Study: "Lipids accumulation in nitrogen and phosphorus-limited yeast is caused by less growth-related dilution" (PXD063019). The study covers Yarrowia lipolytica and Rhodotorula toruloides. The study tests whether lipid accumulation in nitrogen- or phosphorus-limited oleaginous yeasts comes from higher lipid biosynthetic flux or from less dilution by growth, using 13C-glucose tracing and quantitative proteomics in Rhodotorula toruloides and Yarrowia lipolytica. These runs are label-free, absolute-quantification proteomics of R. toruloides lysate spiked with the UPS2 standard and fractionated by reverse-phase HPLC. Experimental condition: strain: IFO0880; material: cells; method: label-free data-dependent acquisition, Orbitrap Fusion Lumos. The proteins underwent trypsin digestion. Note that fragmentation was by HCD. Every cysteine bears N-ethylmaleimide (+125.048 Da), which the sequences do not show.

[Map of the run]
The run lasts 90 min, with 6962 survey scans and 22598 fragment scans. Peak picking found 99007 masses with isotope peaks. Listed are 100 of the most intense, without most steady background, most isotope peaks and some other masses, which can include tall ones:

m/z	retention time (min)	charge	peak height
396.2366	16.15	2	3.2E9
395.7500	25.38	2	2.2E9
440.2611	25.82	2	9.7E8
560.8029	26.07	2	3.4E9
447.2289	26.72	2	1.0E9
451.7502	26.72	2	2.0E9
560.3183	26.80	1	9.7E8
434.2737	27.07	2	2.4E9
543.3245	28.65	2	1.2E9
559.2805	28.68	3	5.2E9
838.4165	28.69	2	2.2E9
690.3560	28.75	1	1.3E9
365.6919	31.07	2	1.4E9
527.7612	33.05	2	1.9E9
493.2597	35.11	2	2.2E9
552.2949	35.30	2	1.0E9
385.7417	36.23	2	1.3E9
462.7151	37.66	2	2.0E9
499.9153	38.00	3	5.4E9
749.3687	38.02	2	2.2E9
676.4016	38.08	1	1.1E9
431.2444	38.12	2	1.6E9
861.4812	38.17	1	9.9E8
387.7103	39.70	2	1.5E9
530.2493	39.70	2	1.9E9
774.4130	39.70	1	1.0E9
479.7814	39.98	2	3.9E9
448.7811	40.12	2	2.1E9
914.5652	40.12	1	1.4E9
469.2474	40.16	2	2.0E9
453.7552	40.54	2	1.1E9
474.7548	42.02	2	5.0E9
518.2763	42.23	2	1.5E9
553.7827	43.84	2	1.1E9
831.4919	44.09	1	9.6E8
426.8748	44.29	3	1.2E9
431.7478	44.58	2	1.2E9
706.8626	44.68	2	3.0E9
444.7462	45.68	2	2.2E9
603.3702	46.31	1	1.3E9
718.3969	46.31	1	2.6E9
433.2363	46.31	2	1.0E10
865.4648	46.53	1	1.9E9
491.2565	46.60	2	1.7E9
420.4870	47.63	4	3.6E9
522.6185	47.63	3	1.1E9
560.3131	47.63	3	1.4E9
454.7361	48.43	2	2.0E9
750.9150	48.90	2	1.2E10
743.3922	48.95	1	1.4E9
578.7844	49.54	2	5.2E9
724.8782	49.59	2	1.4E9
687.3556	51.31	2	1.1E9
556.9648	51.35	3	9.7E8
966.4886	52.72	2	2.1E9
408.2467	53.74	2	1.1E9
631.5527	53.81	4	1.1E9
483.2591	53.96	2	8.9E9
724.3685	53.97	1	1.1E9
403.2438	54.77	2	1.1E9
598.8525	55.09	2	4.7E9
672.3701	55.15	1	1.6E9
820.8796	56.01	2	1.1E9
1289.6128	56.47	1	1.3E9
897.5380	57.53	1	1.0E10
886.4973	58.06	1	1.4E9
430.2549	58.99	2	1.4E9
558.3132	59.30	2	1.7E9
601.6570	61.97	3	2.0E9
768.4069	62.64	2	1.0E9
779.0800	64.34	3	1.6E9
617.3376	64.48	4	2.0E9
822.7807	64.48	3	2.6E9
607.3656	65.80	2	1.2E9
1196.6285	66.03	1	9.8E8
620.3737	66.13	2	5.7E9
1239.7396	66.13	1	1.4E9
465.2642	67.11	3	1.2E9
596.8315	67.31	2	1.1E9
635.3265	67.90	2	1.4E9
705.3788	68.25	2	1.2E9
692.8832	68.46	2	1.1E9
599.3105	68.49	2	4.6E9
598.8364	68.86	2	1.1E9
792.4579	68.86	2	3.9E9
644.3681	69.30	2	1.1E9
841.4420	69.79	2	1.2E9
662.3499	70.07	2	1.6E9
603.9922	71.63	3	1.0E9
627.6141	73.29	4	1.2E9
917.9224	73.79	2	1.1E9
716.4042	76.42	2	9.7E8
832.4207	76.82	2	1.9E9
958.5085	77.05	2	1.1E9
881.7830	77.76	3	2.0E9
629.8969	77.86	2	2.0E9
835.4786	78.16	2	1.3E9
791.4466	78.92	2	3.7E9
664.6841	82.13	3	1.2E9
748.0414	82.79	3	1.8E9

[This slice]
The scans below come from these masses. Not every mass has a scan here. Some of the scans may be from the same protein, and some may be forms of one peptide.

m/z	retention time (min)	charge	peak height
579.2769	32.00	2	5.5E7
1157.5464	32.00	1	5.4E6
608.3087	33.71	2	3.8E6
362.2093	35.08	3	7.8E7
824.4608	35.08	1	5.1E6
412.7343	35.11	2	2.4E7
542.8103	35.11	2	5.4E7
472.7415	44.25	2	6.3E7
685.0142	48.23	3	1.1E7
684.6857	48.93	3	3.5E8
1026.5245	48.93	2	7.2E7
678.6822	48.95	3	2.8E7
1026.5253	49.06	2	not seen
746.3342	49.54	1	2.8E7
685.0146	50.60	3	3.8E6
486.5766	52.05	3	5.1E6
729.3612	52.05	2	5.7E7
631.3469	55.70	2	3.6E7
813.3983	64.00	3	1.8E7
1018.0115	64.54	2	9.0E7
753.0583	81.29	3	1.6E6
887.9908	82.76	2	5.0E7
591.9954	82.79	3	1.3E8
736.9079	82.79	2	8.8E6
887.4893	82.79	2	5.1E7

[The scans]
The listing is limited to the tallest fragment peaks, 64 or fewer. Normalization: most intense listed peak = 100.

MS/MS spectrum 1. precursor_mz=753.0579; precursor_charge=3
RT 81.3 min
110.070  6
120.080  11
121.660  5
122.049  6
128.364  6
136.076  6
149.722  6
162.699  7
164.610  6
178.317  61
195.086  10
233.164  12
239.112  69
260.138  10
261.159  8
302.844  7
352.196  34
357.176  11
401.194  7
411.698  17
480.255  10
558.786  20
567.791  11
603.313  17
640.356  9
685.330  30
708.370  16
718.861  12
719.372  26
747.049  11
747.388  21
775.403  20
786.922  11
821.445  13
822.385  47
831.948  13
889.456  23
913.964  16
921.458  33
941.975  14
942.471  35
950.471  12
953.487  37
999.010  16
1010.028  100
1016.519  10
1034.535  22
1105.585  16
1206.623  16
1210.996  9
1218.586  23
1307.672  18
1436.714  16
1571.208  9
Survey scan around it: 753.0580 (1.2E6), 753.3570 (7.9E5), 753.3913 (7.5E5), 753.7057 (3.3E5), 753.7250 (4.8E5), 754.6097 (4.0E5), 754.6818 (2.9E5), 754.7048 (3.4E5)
Candidate: THLQDLIETTALVHYEAFR
Assignment confidence: almost certain
Annotated peaks:
- 1010.028: y17++
- 239.112: b2
- 822.385: y6
- 953.487: y16++
- 352.196: b3
- 921.458: y7
- 685.330: y5
- 719.372: y18+++
- 889.456: y15++
- 1034.535: y8
- 747.388: precursor-NH3+++
- 775.403: y13++
- 1307.672: y11
- 603.313: b11-H2O++
- 411.698: y6++
- 708.370: b6
- 1206.623: y10
- 1105.585: y9
- 1436.714: y12
- 831.948: y14++
- 821.445: b7
- 718.861: y12++
- 120.080: immonium F
- 786.922: b14++
- 747.049: precursor-H2O+++
- 357.176: internal-LQD
- 567.791: b10-H2O++
- 480.255: b4
- 1016.519: y8-H2O
- 110.070: immonium H
- 136.076: immonium Y

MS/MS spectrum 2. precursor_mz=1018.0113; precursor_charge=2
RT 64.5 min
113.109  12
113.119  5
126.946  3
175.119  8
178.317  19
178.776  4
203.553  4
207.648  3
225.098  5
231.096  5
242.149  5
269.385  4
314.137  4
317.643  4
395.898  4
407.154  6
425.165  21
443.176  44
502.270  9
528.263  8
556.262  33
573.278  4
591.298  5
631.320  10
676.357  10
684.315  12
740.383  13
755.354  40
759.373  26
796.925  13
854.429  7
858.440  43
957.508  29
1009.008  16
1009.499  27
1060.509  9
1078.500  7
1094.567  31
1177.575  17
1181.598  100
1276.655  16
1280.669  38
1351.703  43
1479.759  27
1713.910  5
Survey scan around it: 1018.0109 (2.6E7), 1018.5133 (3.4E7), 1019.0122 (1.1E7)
Candidate: (pyro)-QTTEIQAVSHVVQENNVR
Assignment confidence: almost certain
Annotated peaks:
- 1181.598: y10
- 443.176: b4
- 858.440: y7
- 1351.703: y12
- 755.354: b7
- 1280.669: y11
- 556.262: b5
- 1094.567: y9
- 957.508: y8
- 1009.499: precursor-NH3++
- 1479.759: y13
- 759.373: y6
- 425.165: b4-H2O
- 1177.575: b11
- 1009.008: precursor-H2O++
- 1276.655: b12
- 740.383: y13++
- 796.925: y14++
- 684.315: b6
- 631.320: y5
- 676.357: y12++
- 1060.509: b10-H2O
- 502.270: y4
- 175.119: y1
- 528.263: a5
- 1078.500: b10
- 854.429: b8
- 242.149: internal-IQ
- 231.096: internal-TE
- 591.298: y10++
- 225.098: internal-SH
- 314.137: b3

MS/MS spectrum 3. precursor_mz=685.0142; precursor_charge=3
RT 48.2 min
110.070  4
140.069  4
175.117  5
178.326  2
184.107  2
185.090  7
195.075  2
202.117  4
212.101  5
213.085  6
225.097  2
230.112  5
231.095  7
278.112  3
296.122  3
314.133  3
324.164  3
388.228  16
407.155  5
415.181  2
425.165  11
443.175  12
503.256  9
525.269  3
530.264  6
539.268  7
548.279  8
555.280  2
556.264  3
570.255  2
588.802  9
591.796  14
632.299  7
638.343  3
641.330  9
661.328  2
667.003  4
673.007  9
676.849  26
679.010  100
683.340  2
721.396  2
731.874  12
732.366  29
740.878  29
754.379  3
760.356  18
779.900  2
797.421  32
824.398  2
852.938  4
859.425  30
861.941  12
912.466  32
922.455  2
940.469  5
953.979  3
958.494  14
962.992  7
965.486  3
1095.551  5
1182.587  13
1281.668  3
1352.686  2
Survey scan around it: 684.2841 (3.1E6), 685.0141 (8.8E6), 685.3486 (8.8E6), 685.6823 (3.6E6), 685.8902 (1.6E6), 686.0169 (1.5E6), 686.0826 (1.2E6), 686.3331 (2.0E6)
Candidate: QTTEIQAVSHVVQEN(deam)NVR
Assignment confidence: highly likely
Annotated peaks:
- 679.010: precursor-H2O+++
- 912.466: y16++
- 797.421: y14++
- 859.425: y7
- 732.366: y13-NH3++
- 740.878: y13++
- 676.849: y12++
- 760.356: y6
- 388.228: y3
- 591.796: y10++
- 958.494: b9
- 1182.587: y10
- 443.175: b4-NH3
- 861.941: y15++
- 731.874: y13-H2O++
- 503.256: y4
- 641.330: y11++
- 588.802: b11-H2O++
- 548.279: b10++
- 231.095: internal-TE
- 962.992: y17++
- 632.299: y5
- 539.268: b10-H2O++
- 213.085: b2-NH3
- 230.112: b2
- 212.101: b2-H2O
- 940.469: b9-H2O
- 1095.551: b10
- 175.117: y1
- 202.117: a2
- 110.070: immonium H
- 852.938: y15-H2O++
- 314.133: b3-NH3
- 638.343: b12-H2O++
- 953.979: y17-H2O++
- 324.164: internal-VSH
- 556.264: b5-NH3
- 754.379: b7-H2O
- 1281.668: y11
- 225.097: internal-SH
- 683.340: b6-H2O
- 555.280: b5-H2O
- 1352.686: y12
- 824.398: b15-H2O++

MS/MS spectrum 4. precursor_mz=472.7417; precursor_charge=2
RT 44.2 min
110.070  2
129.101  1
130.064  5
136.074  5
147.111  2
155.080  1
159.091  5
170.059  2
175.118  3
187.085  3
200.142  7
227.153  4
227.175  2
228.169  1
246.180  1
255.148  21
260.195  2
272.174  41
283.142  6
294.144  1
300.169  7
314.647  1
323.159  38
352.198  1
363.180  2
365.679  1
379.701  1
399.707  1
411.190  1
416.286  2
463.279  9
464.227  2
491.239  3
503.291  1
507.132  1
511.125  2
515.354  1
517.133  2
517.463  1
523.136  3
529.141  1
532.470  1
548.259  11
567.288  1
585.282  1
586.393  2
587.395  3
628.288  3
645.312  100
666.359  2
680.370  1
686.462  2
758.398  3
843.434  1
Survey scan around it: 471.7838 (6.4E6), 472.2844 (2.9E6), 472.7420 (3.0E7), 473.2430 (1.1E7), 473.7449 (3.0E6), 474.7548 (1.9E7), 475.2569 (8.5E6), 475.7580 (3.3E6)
Candidate: WLPGQGMR
Assignment confidence: almost certain
Annotated peaks:
- 645.312: y6
- 272.174: a2
- 323.159: y6++
- 548.259: y5
- 300.169: b2
- 283.142: internal-PGQ
- 159.091: immonium W
- 175.118: y1
- 758.398: y7
- 628.288: y6-NH3
- 491.239: y4
- 363.180: y3
- 464.227: precursor-NH3++
- 155.080: internal-PG
- 379.701: y7++
- 314.647: y6-NH3++

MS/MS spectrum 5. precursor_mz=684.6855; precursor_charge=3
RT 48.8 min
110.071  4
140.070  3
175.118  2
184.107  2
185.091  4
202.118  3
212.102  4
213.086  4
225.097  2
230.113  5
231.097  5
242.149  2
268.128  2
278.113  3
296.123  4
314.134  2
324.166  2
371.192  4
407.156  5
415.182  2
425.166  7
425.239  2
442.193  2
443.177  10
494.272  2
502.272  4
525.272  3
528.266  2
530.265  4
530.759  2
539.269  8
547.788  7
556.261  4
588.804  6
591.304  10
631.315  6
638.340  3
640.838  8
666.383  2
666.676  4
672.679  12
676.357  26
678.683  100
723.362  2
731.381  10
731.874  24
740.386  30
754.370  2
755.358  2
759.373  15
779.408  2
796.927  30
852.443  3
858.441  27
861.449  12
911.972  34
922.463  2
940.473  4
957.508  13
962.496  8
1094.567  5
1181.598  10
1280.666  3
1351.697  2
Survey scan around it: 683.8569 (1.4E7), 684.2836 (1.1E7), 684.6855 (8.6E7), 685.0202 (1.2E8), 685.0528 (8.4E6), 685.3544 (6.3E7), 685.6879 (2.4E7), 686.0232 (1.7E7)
Relative to scan 3, this peptide measures about 0.99 Da lighter. The peaks in common include scan 3's b2 and y1. Moved by the same mass: scan 3's y4 to 502.272, y5 to 631.315, y6 to 759.373, y7 to 858.441, y10 to 1181.598.
Candidate: QTTEIQAVSHVVQENNVR
Assignment confidence: almost certain
Annotated peaks:
- 678.683: precursor-H2O+++
- 911.972: y16++
- 740.386: y13++
- 796.927: y14++
- 858.441: y7
- 676.357: y12++
- 731.874: y13-NH3++
- 759.373: y6
- 957.508: y8
- 861.449: y15++
- 1181.598: y10
- 591.304: y10++
- 731.381: y13-H2O++
- 443.177: b4-NH3
- 640.838: y11++
- 539.269: b10-H2O++
- 962.496: y17++
- 547.788: y9++
- 588.804: b11-H2O++
- 631.315: y5
- 230.113: b2
- 1094.567: y9
- 231.097: internal-TE
- 212.102: b2-H2O
- 213.086: b2-NH3
- 940.473: b9-H2O
- 556.261: b5-NH3
- 502.272: y4
- 371.192: internal-EIQ
- 110.071: immonium H
- 202.118: a2
- 852.443: y15-H2O++
- 638.340: b12-H2O++
- 1280.666: y11
- 175.118: y1
- 324.166: internal-VSH
- 314.134: b3-NH3
- 1351.697: y12
- 754.370: b7-H2O
- 755.358: b7-NH3
- 242.149: internal-IQ
- 225.097: internal-SH
- 442.193: b4-H2O

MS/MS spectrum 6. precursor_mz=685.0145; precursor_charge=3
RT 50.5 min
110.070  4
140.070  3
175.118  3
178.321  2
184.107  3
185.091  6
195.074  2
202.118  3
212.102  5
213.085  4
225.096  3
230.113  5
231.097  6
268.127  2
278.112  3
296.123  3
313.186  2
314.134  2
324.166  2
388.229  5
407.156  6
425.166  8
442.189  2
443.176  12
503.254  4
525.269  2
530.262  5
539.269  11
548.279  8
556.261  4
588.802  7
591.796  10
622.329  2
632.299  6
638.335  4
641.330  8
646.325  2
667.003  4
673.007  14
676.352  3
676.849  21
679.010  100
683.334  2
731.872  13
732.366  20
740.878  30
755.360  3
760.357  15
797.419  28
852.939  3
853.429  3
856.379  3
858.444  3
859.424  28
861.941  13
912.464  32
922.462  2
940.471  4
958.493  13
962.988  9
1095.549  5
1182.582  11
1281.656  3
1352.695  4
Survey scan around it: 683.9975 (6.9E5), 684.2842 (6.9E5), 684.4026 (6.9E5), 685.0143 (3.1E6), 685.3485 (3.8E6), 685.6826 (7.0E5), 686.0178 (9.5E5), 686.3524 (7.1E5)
Same precursor as scan 3, but 2 min later. Shared peaks include scan 3's y11++, y12, y12++, y13++, y14++, y15++, y16++ and y17++.
Candidate: QTTEIQAVSHVVQEN(deam)NVR
Assignment confidence: highly likely
Annotated peaks:
- 679.010: precursor-H2O+++
- 912.464: y16++
- 740.878: y13++
- 797.419: y14++
- 859.424: y7
- 676.849: y12++
- 732.366: y13-NH3++
- 760.357: y6
- 861.941: y15++
- 958.493: b9
- 731.872: y13-H2O++
- 443.176: b4-NH3
- 1182.582: y10
- 539.269: b10-H2O++
- 591.796: y10++
- 962.988: y17++
- 641.330: y11++
- 548.279: b10++
- 588.802: b11-H2O++
- 231.097: internal-TE
- 632.299: y5
- 1095.549: b10
- 388.229: y3
- 230.113: b2
- 212.102: b2-H2O
- 110.070: immonium H
- 213.085: b2-NH3
- 940.471: b9-H2O
- 638.335: b12-H2O++
- 556.261: b5-NH3
- 503.254: y4
- 1352.695: y12
- 852.939: y15-H2O++
- 175.118: y1
- 225.096: internal-SH
- 1281.656: y11
- 755.360: b7-NH3
- 202.118: a2
- 324.166: internal-VSH
- 314.134: b3-NH3
- 442.189: b4-H2O
- 683.334: b6-H2O
- 313.186: internal-IQA

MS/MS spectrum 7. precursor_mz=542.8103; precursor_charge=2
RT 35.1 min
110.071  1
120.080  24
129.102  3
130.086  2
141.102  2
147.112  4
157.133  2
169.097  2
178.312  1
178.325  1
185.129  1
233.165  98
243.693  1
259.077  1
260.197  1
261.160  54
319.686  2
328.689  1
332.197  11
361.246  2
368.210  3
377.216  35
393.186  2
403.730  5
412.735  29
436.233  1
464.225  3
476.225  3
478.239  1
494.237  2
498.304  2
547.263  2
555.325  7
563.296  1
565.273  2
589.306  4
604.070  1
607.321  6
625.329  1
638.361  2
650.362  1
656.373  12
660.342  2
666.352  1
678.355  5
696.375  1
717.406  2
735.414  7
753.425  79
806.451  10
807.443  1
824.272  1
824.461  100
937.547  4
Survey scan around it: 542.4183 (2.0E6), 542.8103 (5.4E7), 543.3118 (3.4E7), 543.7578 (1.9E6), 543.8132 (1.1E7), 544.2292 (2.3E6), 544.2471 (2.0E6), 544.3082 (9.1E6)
Candidate: FIAPTGHTLK
Assignment confidence: almost certain
Annotated peaks:
- 824.461: y8
- 233.165: a2
- 753.425: y7
- 261.160: b2
- 377.216: y7++
- 412.735: y8++
- 120.080: immonium F
- 656.373: y6
- 332.197: b3
- 806.451: y8-H2O
- 735.414: y7-H2O
- 555.325: y5
- 607.321: internal-PTGHTL
- 403.730: y8-H2O++
- 937.547: y9
- 147.112: y1
- 129.102: y1-H2O
- 368.210: y7-H2O++
- 319.686: y6-H2O++
- 169.097: internal-AP
- 498.304: y4
- 130.086: y1-NH3
- 361.246: y3
- 494.237: internal-PTGHT
- 141.102: internal-AP-CO
- 638.361: y6-H2O
- 393.186: internal-PTGH
- 157.133: internal-IA-CO
- 260.197: y2
- 328.689: y6++
- 110.071: immonium H
- 185.129: internal-IA
- 807.443: y8-NH3

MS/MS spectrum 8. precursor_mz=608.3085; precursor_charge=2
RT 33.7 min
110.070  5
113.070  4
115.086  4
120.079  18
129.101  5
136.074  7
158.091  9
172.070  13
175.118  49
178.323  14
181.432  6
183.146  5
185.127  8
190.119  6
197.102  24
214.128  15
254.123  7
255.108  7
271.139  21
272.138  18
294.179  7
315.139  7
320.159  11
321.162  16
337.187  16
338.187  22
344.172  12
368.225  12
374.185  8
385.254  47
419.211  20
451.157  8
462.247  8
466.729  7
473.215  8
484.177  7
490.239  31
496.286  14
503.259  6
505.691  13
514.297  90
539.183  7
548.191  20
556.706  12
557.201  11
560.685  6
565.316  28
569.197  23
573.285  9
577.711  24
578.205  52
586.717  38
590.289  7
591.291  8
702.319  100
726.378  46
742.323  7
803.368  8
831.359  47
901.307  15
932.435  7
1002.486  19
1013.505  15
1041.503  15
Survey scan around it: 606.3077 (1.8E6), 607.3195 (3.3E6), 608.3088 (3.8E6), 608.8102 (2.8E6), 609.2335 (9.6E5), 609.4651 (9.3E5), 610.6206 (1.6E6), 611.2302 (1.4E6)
Candidate: GRFEPDEPIR
Assignment confidence: almost certain
Annotated peaks:
- 702.319: b6
- 514.297: y4
- 175.118: y1
- 385.254: y3
- 831.359: b7
- 726.378: y6
- 490.239: b4
- 197.102: b2-NH3
- 419.211: y7-H2O++
- 1002.486: y8
- 120.079: immonium F
- 214.128: b2
- 1013.505: a9
- 1041.503: b9
- 496.286: y4-H2O
- 368.225: y3-NH3
- 344.172: b3-NH3
- 158.091: y1-NH3
- 803.368: a7
- 462.247: a4
- 473.215: b4-NH3

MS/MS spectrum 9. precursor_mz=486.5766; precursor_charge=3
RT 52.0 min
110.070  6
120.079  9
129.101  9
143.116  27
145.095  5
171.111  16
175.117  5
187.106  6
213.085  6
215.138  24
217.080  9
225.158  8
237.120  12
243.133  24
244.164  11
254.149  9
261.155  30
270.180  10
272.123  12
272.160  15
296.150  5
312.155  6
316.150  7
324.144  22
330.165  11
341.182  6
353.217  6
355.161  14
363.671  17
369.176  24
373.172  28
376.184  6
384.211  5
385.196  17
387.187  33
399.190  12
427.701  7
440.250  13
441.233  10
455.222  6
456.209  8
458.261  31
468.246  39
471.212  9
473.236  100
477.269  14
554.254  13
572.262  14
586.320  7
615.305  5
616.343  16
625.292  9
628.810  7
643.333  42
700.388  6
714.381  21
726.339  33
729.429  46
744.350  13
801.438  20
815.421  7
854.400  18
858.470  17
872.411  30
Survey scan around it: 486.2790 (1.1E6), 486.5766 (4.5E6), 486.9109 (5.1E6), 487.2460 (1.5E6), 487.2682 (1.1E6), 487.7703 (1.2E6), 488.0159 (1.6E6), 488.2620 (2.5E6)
Candidate: HWFTATAGLPDNK
Assignment confidence: almost certain
Annotated peaks:
- 473.236: y4
- 643.333: y6
- 726.339: b6-H2O
- 261.155: y2
- 872.411: b8
- 143.116: internal-GL-CO
- 324.144: b2
- 714.381: y7
- 854.400: b8-H2O
- 363.671: b6-H2O++
- 171.111: internal-GL
- 572.262: b4
- 744.350: b6
- 554.254: b4-H2O
- 237.120: y4++
- 399.190: b7-H2O++
- 120.079: immonium F
- 625.292: b5-H2O
- 129.101: y1-H2O
- 471.212: b3
- 456.209: y4-NH3
- 586.320: y5
- 427.701: b8-H2O++
- 815.421: y8
- 110.070: immonium H
- 213.085: internal-PD
- 376.184: y3
- 455.222: y4-H2O
- 296.150: a2

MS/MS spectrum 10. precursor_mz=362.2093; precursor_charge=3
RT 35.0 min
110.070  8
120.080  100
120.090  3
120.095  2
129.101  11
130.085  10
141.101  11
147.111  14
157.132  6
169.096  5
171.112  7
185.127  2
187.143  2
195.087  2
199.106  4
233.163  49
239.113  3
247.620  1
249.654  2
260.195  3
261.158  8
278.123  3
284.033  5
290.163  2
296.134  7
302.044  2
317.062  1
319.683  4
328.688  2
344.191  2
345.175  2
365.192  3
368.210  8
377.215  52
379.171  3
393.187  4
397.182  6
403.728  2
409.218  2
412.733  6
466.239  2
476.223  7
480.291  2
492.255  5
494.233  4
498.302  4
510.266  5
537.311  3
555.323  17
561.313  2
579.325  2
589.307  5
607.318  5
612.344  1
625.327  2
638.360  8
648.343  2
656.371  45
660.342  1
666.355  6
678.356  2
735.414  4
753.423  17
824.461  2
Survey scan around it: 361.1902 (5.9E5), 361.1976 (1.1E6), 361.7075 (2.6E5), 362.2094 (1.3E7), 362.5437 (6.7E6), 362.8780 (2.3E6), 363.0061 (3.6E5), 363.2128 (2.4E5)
The same neutral mass as scan 7, in a different charge state and at about the same time. The peaks in common include scan 7's y4, y5, y6, y6++, y7, y7++, y8 and y8++.
Candidate: FIAPTGHTLK
Assignment confidence: almost certain
Annotated peaks:
- 120.080: immonium F
- 377.215: y7++
- 233.163: a2
- 656.371: y6
- 753.423: y7
- 555.323: y5
- 147.111: y1
- 129.101: y1-H2O
- 141.101: internal-AP-CO
- 130.085: y1-NH3
- 638.360: y6-H2O
- 261.158: b2
- 368.210: y7-H2O++
- 110.070: immonium H
- 296.134: internal-TGH
- 171.112: internal-PT-CO
- 157.132: internal-IA-CO
- 397.182: internal-TGHT
- 412.733: y8++
- 169.096: internal-AP
- 607.318: internal-PTGHTL
- 498.302: y4
- 735.414: y7-H2O
- 319.683: y6-H2O++
- 393.187: internal-PTGH
- 494.233: internal-PTGHT
- 199.106: internal-PT
- 260.195: y2
- 278.123: internal-TGH-H2O
- 537.311: y5-H2O
- 239.113: internal-HT
- 480.291: y4-H2O
- 185.127: internal-IA
- 824.461: y8
- 328.688: y6++
- 195.087: internal-GH
- 409.218: internal-GHTL
- 249.654: y4++
- 403.728: y8-H2O++

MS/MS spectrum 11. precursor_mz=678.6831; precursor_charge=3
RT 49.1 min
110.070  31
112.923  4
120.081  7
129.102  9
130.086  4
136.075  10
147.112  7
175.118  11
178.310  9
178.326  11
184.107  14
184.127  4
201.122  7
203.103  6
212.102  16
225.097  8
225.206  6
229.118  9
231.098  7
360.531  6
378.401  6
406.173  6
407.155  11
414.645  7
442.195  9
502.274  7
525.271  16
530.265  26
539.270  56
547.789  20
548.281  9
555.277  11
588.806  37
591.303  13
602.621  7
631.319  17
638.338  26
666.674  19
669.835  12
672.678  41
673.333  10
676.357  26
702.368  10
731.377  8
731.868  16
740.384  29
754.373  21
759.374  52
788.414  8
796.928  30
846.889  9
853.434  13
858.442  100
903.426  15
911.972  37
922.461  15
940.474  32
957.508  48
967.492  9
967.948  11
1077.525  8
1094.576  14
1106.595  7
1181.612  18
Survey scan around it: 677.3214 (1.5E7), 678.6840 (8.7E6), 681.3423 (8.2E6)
Compared with scan 5, this peptide measures about 18.01 Da lighter. Recurring here: scan 5's y9, y9++, y10, y10++, y12++, y13++, y14++ and y16++. Moved by the same mass: that scan's b2 to 212.102.
Candidate: QT(-h2o)TEIQAVSHVVQENNVR
Assignment confidence: more likely than not
Annotated peaks:
- 858.442: y7
- 539.270: b10++
- 759.374: y6
- 957.508: y8
- 672.678: precursor-H2O+++
- 588.806: b11++
- 911.972: y16++
- 940.474: b9
- 110.070: immonium H
- 796.928: y14++
- 740.384: y13++
- 530.265: b10-H2O++
- 638.338: b12++
- 676.357: y12++
- 754.373: b7
- 547.789: y9++
- 1181.612: y10
- 631.319: y5
- 212.102: b2
- 731.868: y13-NH3++
- 922.461: b9-H2O
- 184.107: a2
- 1094.576: y9
- 591.303: y10++
- 853.434: b8
- 555.277: b5
- 175.118: y1
- 702.368: b13++
- 442.195: b4
- 731.377: y13-H2O++
- 1077.525: b10
- 225.097: internal-SH
- 788.414: y14-NH3++
- 231.098: internal-TE
- 502.274: y4
- 203.103: internal-TE-CO

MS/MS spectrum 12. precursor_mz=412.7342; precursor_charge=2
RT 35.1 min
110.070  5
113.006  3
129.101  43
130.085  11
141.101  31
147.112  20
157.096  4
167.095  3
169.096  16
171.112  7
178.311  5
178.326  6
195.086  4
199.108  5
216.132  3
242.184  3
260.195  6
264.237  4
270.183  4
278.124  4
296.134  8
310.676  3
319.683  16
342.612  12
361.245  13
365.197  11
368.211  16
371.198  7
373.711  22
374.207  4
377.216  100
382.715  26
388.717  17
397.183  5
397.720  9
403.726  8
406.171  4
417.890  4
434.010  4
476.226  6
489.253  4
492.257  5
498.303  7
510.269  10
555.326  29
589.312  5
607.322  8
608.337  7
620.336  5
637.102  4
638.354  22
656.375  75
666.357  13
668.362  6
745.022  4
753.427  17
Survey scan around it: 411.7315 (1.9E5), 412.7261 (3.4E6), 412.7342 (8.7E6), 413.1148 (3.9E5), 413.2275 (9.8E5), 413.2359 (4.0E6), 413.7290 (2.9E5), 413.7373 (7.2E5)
Compared with scan 7, the neutral mass is about 260.15 Da lighter. The two peak together, so the shorter may have broken off the longer in the ion source. Shared peaks include that scan's y1, y2, y3, y4, y5, y6, y7 and y7++.
Candidate: APTGHTLK
Assignment confidence: almost certain
Annotated peaks:
- 377.216: y7++
- 656.375: y6
- 129.101: y1-H2O
- 141.101: a2
- 555.326: y5
- 638.354: y6-H2O
- 147.112: y1
- 753.427: y7
- 169.096: b2
- 368.211: y7-H2O++
- 319.683: y6-H2O++
- 361.245: y3
- 130.085: y1-NH3
- 403.726: precursor-H2O++
- 607.322: internal-PTGHTL
- 296.134: internal-TGH
- 171.112: internal-PT-CO
- 498.303: y4
- 260.195: y2
- 110.070: immonium H
- 199.108: internal-PT
- 397.183: internal-TGHT
- 278.124: internal-TGH-H2O
- 195.086: internal-GH
- 167.095: internal-GH-CO
- 242.184: y2-H2O

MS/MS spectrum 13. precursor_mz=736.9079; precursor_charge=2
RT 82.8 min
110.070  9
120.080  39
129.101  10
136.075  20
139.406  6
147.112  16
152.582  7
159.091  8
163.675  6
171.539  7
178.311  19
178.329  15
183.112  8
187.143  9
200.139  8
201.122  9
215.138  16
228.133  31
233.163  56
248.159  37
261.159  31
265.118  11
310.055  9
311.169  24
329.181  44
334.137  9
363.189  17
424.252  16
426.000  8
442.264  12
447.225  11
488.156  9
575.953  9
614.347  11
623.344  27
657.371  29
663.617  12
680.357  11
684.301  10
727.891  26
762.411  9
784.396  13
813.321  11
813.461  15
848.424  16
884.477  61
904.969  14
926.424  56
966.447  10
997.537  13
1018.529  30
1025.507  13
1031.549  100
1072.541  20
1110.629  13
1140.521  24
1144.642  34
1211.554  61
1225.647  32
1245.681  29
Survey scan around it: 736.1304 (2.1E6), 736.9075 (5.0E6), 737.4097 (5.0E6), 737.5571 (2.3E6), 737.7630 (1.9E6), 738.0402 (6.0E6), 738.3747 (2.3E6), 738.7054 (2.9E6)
Candidate: INTIFASHLIDTK
Assignment confidence: almost certain
Annotated peaks:
- 1031.549: y9
- 884.477: b8
- 233.163: internal-IF-CO
- 329.181: b3
- 120.080: immonium F
- 248.159: y2
- 1144.642: y10
- 1225.647: b11
- 228.133: b2
- 261.159: internal-IF
- 1245.681: y11
- 623.344: y11++
- 727.891: precursor-H2O++
- 311.169: b3-H2O
- 363.189: y3
- 215.138: internal-TI
- 147.112: y1
- 424.252: b4-H2O
- 813.461: y7
- 997.537: b9
- 1110.629: b10
- 442.264: b4
- 680.357: y12++
- 614.347: y11-H2O++
- 129.101: y1-H2O
- 187.143: internal-TI-CO
- 110.070: immonium H
- 200.139: a2

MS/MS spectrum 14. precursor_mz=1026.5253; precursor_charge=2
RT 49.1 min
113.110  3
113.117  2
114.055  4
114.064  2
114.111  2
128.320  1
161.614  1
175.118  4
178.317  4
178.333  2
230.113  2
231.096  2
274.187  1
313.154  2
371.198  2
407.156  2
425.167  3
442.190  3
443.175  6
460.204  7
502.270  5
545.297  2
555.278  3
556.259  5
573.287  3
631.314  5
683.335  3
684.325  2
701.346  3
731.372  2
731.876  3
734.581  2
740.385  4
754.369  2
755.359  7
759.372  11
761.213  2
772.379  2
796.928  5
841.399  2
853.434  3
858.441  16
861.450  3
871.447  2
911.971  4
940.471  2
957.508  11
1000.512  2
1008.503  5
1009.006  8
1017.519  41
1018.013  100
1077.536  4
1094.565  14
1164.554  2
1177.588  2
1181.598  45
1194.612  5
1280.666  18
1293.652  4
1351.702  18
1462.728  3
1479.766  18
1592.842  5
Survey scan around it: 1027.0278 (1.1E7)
Same neutral mass as scan 5, at another charge and at about the same time. Recurring here: scan 5's y9, y10, y11, y12, y13++, y14++, y15++ and y16++.
Candidate: QTTEIQAVSHVVQENNVR
Assignment confidence: almost certain
Annotated peaks:
- 1018.013: precursor-NH3++
- 1181.598: y10
- 1017.519: precursor-H2O++
- 1479.766: y13
- 1351.702: y12
- 1280.666: y11
- 858.441: y7
- 1094.565: y9
- 759.372: y6
- 957.508: y8
- 460.204: b4
- 755.359: b7-NH3
- 443.175: b4-NH3
- 1592.842: y14
- 502.270: y4
- 1194.612: b11
- 556.259: b5-NH3
- 631.314: y5
- 796.928: y14++
- 911.971: y16++
- 740.385: y13++
- 175.118: y1
- 1077.536: b10-H2O
- 701.346: b6
- 683.335: b6-H2O
- 573.287: b5
- 731.876: y13-NH3++
- 442.190: b4-H2O
- 853.434: b8-H2O
- 861.450: y15++
- 1462.728: y13-NH3
- 555.278: b5-H2O
- 754.369: b7-H2O
- 231.096: internal-TE
- 371.198: y3-NH3
- 1177.588: b11-NH3
- 230.113: b2
- 940.471: b9-H2O
- 684.325: b6-NH3
- 772.379: b7
- 871.447: b8
- 731.372: y13-H2O++
- 274.187: y2

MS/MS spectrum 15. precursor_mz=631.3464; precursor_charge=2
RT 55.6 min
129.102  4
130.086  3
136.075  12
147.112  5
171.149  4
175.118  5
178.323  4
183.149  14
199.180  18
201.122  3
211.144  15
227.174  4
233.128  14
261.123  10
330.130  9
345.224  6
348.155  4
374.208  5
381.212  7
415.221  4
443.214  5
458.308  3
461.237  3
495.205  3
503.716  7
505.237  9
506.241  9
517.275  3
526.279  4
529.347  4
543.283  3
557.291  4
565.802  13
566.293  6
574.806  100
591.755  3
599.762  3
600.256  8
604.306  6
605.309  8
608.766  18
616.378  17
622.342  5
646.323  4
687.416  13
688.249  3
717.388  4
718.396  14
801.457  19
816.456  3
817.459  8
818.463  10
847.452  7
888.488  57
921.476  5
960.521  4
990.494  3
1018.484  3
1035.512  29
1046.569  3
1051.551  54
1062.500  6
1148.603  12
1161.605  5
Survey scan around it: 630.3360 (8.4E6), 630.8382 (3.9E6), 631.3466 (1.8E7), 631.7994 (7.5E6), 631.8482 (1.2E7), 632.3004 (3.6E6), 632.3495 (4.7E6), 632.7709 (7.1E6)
Candidate: LPYSNASALGLR
Assignment confidence: almost certain
Annotated peaks:
- 574.806: y11++
- 888.488: y9
- 1051.551: y10
- 801.457: y8
- 616.378: y6
- 211.144: b2
- 233.128: internal-PY-CO
- 183.149: a2
- 687.416: y7
- 565.802: y11-H2O++
- 136.075: immonium Y
- 1148.603: y11
- 261.123: internal-PY
- 345.224: y3
- 566.293: y11-NH3++
- 374.208: b3
- 175.118: y1
- 622.342: precursor-H2O++
- 529.347: y5
- 526.279: y10++
- 348.155: internal-PYS
- 646.323: b6
- 517.275: y10-H2O++
- 461.237: b4
- 458.308: y4

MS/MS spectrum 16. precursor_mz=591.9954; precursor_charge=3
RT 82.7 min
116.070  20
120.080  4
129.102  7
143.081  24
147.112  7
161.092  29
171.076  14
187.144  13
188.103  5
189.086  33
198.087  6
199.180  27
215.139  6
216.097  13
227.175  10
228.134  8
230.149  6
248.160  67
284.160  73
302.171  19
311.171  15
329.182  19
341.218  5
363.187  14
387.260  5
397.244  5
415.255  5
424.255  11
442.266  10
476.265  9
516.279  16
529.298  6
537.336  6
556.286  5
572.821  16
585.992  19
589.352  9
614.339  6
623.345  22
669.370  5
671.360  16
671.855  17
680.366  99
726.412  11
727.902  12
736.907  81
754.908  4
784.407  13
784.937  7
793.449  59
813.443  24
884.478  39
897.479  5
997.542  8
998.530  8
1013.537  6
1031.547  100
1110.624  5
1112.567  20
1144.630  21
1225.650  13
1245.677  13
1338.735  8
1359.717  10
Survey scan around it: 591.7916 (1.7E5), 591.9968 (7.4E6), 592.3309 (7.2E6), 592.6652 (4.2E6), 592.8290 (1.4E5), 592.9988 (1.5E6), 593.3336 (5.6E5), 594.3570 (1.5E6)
Relative to scan 13, the neutral mass is about 301.16 Da heavier. The two peak together, so the shorter may have broken off the longer in the ion source. The peaks in common include that scan's y2, y3, y7, y9, y10, y11, y11++ and y12++. Moved by the same mass: scan 13's b2 to 529.298 (b5 here).
Candidate: STLINTIFASHLIDTK
Assignment confidence: almost certain
Annotated peaks:
- 1031.547: y9
- 680.366: y12++
- 736.907: y13++
- 284.160: b3-H2O
- 248.160: y2
- 793.449: y14++
- 884.478: y8
- 189.086: b2
- 161.092: a2
- 199.180: internal-LI-CO
- 813.443: y7
- 623.345: y11++
- 1144.630: y10
- 116.070: y2-NH3++
- 329.182: internal-INT
- 585.992: precursor-H2O+++
- 302.171: b3
- 671.855: y12-NH3++
- 671.360: y12-H2O++
- 572.821: y10++
- 516.279: y9++
- 311.171: internal-INT-H2O
- 171.076: b2-H2O
- 363.187: y3
- 187.144: internal-TL-CO
- 216.097: internal-NT
- 1245.677: y11
- 727.902: y13-H2O++
- 726.412: y6
- 227.175: internal-LI
- 442.266: internal-TLIN
- 1359.717: y12
- 589.352: y5
- 476.265: y4
- 228.134: internal-IN
- 129.102: y1-H2O
- 784.937: y14-NH3++
- 147.112: y1
- 215.139: internal-TL
- 614.339: y11-H2O++
- 1013.537: y9-H2O
- 198.087: internal-NT-H2O
- 529.298: b5
- 230.149: y2-H2O
- 415.255: b4
- 387.260: a4
- 188.103: internal-NT-CO
- 341.218: internal-LIN
- 397.244: b4-H2O
- 120.080: immonium F
- 754.908: b14-H2O++

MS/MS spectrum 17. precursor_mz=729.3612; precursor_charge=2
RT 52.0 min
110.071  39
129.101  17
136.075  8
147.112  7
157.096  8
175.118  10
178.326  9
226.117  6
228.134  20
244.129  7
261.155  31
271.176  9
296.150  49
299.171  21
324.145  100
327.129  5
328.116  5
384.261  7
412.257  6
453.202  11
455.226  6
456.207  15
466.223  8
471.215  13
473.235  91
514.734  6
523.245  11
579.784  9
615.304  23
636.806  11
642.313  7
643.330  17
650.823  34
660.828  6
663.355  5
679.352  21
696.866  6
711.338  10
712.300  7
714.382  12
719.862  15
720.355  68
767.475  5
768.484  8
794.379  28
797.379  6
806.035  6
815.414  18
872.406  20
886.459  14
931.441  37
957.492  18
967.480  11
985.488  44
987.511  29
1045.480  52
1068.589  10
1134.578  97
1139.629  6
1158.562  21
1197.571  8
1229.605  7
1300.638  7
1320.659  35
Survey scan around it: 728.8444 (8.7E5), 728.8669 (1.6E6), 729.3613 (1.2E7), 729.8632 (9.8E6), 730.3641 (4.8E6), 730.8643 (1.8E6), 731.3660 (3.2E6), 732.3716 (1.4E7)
Same neutral mass as scan 9, in a different charge state and at about the same time. The peaks in common include scan 9's b2, b3, b8, y2, y4, y7 and y8.
Candidate: HWFTATAGLPDNK
Assignment confidence: almost certain
Annotated peaks:
- 324.145: b2
- 1134.578: y11
- 473.235: y4
- 720.355: precursor-H2O++
- 296.150: a2
- 985.488: b9
- 110.071: immonium H
- 1320.659: y12
- 261.155: y2
- 987.511: y10
- 872.406: b8
- 957.492: a9
- 815.414: y8
- 129.101: y1-H2O
- 456.207: y4-NH3
- 886.459: y9
- 471.215: b3
- 714.382: y7
- 967.480: b9-H2O
- 453.202: b3-H2O
- 1197.571: b11
- 244.129: y2-NH3
- 147.112: y1
- 455.226: y4-H2O
- 797.379: b7-H2O
- 660.828: y12++
- 327.129: internal-PDN

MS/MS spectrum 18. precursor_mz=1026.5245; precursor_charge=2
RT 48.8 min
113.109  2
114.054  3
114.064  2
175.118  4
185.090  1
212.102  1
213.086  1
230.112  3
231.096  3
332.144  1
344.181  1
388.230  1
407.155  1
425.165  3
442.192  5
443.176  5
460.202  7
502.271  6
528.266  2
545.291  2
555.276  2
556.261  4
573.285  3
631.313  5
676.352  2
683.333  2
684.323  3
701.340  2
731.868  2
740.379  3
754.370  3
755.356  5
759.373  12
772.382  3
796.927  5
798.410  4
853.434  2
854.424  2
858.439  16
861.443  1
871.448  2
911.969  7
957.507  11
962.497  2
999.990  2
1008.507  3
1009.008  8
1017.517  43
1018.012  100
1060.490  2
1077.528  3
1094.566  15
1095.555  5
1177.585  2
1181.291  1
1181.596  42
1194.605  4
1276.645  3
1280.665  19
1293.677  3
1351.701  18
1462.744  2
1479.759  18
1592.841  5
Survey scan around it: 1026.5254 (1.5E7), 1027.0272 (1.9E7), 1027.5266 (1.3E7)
The same neutral mass as scan 5, in a different charge state and at about the same time. The peaks in common include that scan's y11, y12, y12++, y13++, y14++, y15++, y16++ and y17++.
Candidate: QTTEIQAVSHVVQENNVR
Assignment confidence: almost certain
Annotated peaks:
- 1018.012: precursor-NH3++
- 1017.517: precursor-H2O++
- 1181.596: y10
- 1280.665: y11
- 1351.701: y12
- 1479.759: y13
- 858.439: y7
- 1094.566: y9
- 759.373: y6
- 957.507: y8
- 460.202: b4
- 911.969: y16++
- 502.271: y4
- 442.192: b4-H2O
- 796.927: y14++
- 443.176: b4-NH3
- 755.356: b7-NH3
- 631.313: y5
- 1592.841: y14
- 1194.605: b11
- 556.261: b5-NH3
- 175.118: y1
- 772.382: b7
- 740.379: y13++
- 1293.677: b12
- 573.285: b5
- 230.112: b2
- 684.323: b6-NH3
- 1276.645: b12-NH3
- 1077.528: b10-H2O
- 231.096: internal-TE
- 754.370: b7-H2O
- 871.448: b8
- 1462.744: y13-NH3
- 962.497: y17++
- 555.276: b5-H2O
- 683.333: b6-H2O
- 1177.585: b11-NH3
- 676.352: y12++
- 853.434: b8-H2O
- 854.424: b8-NH3
- 731.868: y13-NH3++
- 701.340: b6
- 545.291: a5
- 213.086: b2-NH3
- 212.102: b2-H2O
- 388.230: y3
- 861.443: y15++
- 344.181: internal-TEI
- 332.144: internal-TTE

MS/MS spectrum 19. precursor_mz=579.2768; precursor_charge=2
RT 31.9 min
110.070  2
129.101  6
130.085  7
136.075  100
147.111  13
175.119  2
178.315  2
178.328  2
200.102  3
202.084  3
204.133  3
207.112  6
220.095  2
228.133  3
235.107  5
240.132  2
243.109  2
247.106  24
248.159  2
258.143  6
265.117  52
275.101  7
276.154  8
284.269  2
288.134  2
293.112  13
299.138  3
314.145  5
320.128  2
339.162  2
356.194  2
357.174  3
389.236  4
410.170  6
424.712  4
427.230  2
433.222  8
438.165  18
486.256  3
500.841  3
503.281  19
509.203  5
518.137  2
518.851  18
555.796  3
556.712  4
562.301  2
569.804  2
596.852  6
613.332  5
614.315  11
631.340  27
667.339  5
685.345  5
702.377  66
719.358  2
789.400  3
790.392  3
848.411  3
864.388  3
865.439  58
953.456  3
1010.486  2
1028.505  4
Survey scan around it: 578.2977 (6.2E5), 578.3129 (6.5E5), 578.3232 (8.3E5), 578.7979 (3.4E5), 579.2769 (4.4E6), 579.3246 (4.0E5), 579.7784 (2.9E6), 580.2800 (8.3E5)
Candidate: EYYAQNLEK
Assignment confidence: almost certain
Annotated peaks:
- 136.075: immonium Y
- 702.377: y6
- 865.439: y7
- 265.117: a2
- 631.340: y5
- 503.281: y4
- 438.165: b3-H2O
- 293.112: b2
- 147.111: y1
- 614.315: y5-NH3
- 276.154: y2
- 433.222: y7++
- 130.085: y1-NH3
- 275.101: b2-H2O
- 207.112: internal-YA-CO
- 129.101: y1-H2O
- 258.143: y2-H2O
- 613.332: y5-H2O
- 509.203: b4-H2O
- 685.345: y6-NH3
- 314.145: internal-AQN
- 235.107: internal-YA
- 424.712: y7-NH3++
- 1028.505: y8
- 389.236: y3
- 200.102: internal-AQ
- 864.388: b7-H2O
- 486.256: y4-NH3
- 228.133: internal-NL
- 848.411: y7-NH3
- 357.174: internal-NLE
- 427.230: internal-AQNL
- 1010.486: y8-H2O
- 356.194: internal-QNL
- 243.109: internal-QN

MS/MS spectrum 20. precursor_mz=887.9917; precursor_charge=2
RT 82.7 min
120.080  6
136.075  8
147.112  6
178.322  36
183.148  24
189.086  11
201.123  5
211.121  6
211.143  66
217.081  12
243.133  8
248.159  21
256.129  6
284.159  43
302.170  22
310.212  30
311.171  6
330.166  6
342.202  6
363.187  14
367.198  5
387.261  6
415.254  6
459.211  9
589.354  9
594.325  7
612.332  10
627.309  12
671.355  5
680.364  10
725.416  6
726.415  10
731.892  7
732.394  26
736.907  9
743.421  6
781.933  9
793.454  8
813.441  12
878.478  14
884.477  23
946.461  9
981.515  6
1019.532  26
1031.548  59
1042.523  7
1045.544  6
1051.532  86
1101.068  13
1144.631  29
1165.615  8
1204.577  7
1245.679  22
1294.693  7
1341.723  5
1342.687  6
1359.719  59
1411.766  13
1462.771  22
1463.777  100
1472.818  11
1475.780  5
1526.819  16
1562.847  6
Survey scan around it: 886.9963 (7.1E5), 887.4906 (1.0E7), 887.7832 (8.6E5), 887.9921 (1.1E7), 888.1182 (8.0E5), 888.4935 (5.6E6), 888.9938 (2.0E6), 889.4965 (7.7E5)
Candidate: STLINTIFASHLIDTK with an M+1 precursor
Assignment confidence: almost certain
Annotated peaks:
- 1031.548: y9
- 1359.719: y12
- 284.159: b3-H2O
- 1144.631: y10
- 884.477: y8
- 1245.679: y11
- 302.170: b3
- 248.159: y2
- 1526.819: b14
- 878.478: precursor-H2O++
- 363.187: y3
- 813.441: y7
- 217.081: internal-DT
- 1472.818: y13
- 189.086: b2
- 612.332: b6-H2O
- 680.364: y12++
- 726.415: y6
- 736.907: y13++
- 589.354: y5
- 793.454: y14++
- 147.112: y1
- 120.080: immonium F
- 330.166: internal-IDT
- 342.202: internal-LID
- 387.261: a4
- 415.254: b4
- 725.416: b7-H2O
- 743.421: b7
- 1342.687: y12-NH3
- 1341.723: y12-H2O
- 671.355: y12-H2O++

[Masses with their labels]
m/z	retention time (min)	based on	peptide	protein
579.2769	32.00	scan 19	EYYAQNLEK	BY PROTMAP: gi|472587753|gb|EMS25249.1| pre-mRNA-splicing factor RBM22/SLT11 [Rhodosporidium toruloides NP11] gi|647398813|emb|CDR43047.1| RHTO0S07e07272g1_1 [Rhodosporidium toruloides] (A0A0K3CHA3)
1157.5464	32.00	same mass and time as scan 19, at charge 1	EYYAQNLEK	BY PROTMAP: gi|472587753|gb|EMS25249.1| pre-mRNA-splicing factor RBM22/SLT11 [Rhodosporidium toruloides NP11] gi|647398813|emb|CDR43047.1| RHTO0S07e07272g1_1 [Rhodosporidium toruloides] (A0A0K3CHA3)
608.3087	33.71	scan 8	GRFEPDEPIR	RHTO0S15e04170g1_1 (A0A061BDC1)
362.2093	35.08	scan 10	FIAPTGHTLK	RHTO0S15e04170g1_1 (A0A061BDC1)
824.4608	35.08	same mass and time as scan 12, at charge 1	APTGHTLK	RHTO0S15e04170g1_1 (A0A061BDC1)
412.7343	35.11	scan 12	APTGHTLK	RHTO0S15e04170g1_1 (A0A061BDC1)
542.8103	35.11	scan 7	FIAPTGHTLK	RHTO0S15e04170g1_1 (A0A061BDC1)
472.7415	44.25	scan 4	WLPGQGMR	BY PROTMAP: gi|472587753|gb|EMS25249.1| pre-mRNA-splicing factor RBM22/SLT11 [Rhodosporidium toruloides NP11] gi|647398813|emb|CDR43047.1| RHTO0S07e07272g1_1 [Rhodosporidium toruloides] (A0A0K3CHA3)
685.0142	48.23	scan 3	QTTEIQAVSHVVQEN(deam)NVR	RHTO0S15e04170g1_1 (A0A061BDC1)
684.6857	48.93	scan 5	QTTEIQAVSHVVQENNVR	RHTO0S15e04170g1_1 (A0A061BDC1)
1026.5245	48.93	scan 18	QTTEIQAVSHVVQENNVR	RHTO0S15e04170g1_1 (A0A061BDC1)
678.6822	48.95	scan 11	QT(-h2o)TEIQAVSHVVQENNVR (uncertain)	RHTO0S15e04170g1_1 (A0A061BDC1), if the peptide is right
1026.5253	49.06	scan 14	QTTEIQAVSHVVQENNVR	RHTO0S15e04170g1_1 (A0A061BDC1)
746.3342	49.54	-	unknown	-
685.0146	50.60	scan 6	QTTEIQAVSHVVQEN(deam)NVR	RHTO0S15e04170g1_1 (A0A061BDC1)
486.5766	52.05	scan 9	HWFTATAGLPDNK	BY PROTMAP: gi|472587753|gb|EMS25249.1| pre-mRNA-splicing factor RBM22/SLT11 [Rhodosporidium toruloides NP11] gi|647398813|emb|CDR43047.1| RHTO0S07e07272g1_1 [Rhodosporidium toruloides] (A0A0K3CHA3)
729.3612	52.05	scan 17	HWFTATAGLPDNK	BY PROTMAP: gi|472587753|gb|EMS25249.1| pre-mRNA-splicing factor RBM22/SLT11 [Rhodosporidium toruloides NP11] gi|647398813|emb|CDR43047.1| RHTO0S07e07272g1_1 [Rhodosporidium toruloides] (A0A0K3CHA3)
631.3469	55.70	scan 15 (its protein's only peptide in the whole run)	LPYSNASALGLR	Proteophosphoglycan ppg4 (A0A0K3CP82) (rests on one peptide)
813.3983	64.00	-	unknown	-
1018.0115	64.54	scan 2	(pyro)-QTTEIQAVSHVVQENNVR	RHTO0S15e04170g1_1 (A0A061BDC1)
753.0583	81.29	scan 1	THLQDLIETTALVHYEAFR	RHTO0S15e04170g1_1 (A0A061BDC1)
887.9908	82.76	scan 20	STLINTIFASHLIDTK with an M+1 precursor	RHTO0S15e04170g1_1 (A0A061BDC1)
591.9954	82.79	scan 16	STLINTIFASHLIDTK	RHTO0S15e04170g1_1 (A0A061BDC1)
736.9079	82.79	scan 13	INTIFASHLIDTK	RHTO0S15e04170g1_1 (A0A061BDC1)
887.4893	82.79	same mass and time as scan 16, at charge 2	STLINTIFASHLIDTK	RHTO0S15e04170g1_1 (A0A061BDC1)

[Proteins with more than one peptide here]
- Scans 1, 2, 3, 5, 6, 7, 8, 10, 12, 13, 14, 16, 18 and 20: 7 peptides of RHTO0S15e04170g1_1 (RHTO0S_15e04170g, A0A061BDC1). These scans cover residues 52-95, 154-163 and 283-301 of its 321 residues. Scan 11 may belong here too.
- Scans 4, 9, 17 and 19: 3 peptides of BY PROTMAP: gi|472587753|gb|EMS25249.1| pre-mRNA-splicing factor RBM22/SLT11 [Rhodosporidium toruloides NP11] gi|647398813|emb|CDR43047.1| RHTO0S07e07272g1_1 [Rhodosporidium toruloides] (FGENESH: predicted gene_7.233, A0A0K3CHA3). These scans cover residues 54-61, 112-120 and 245-257 of its 333 residues.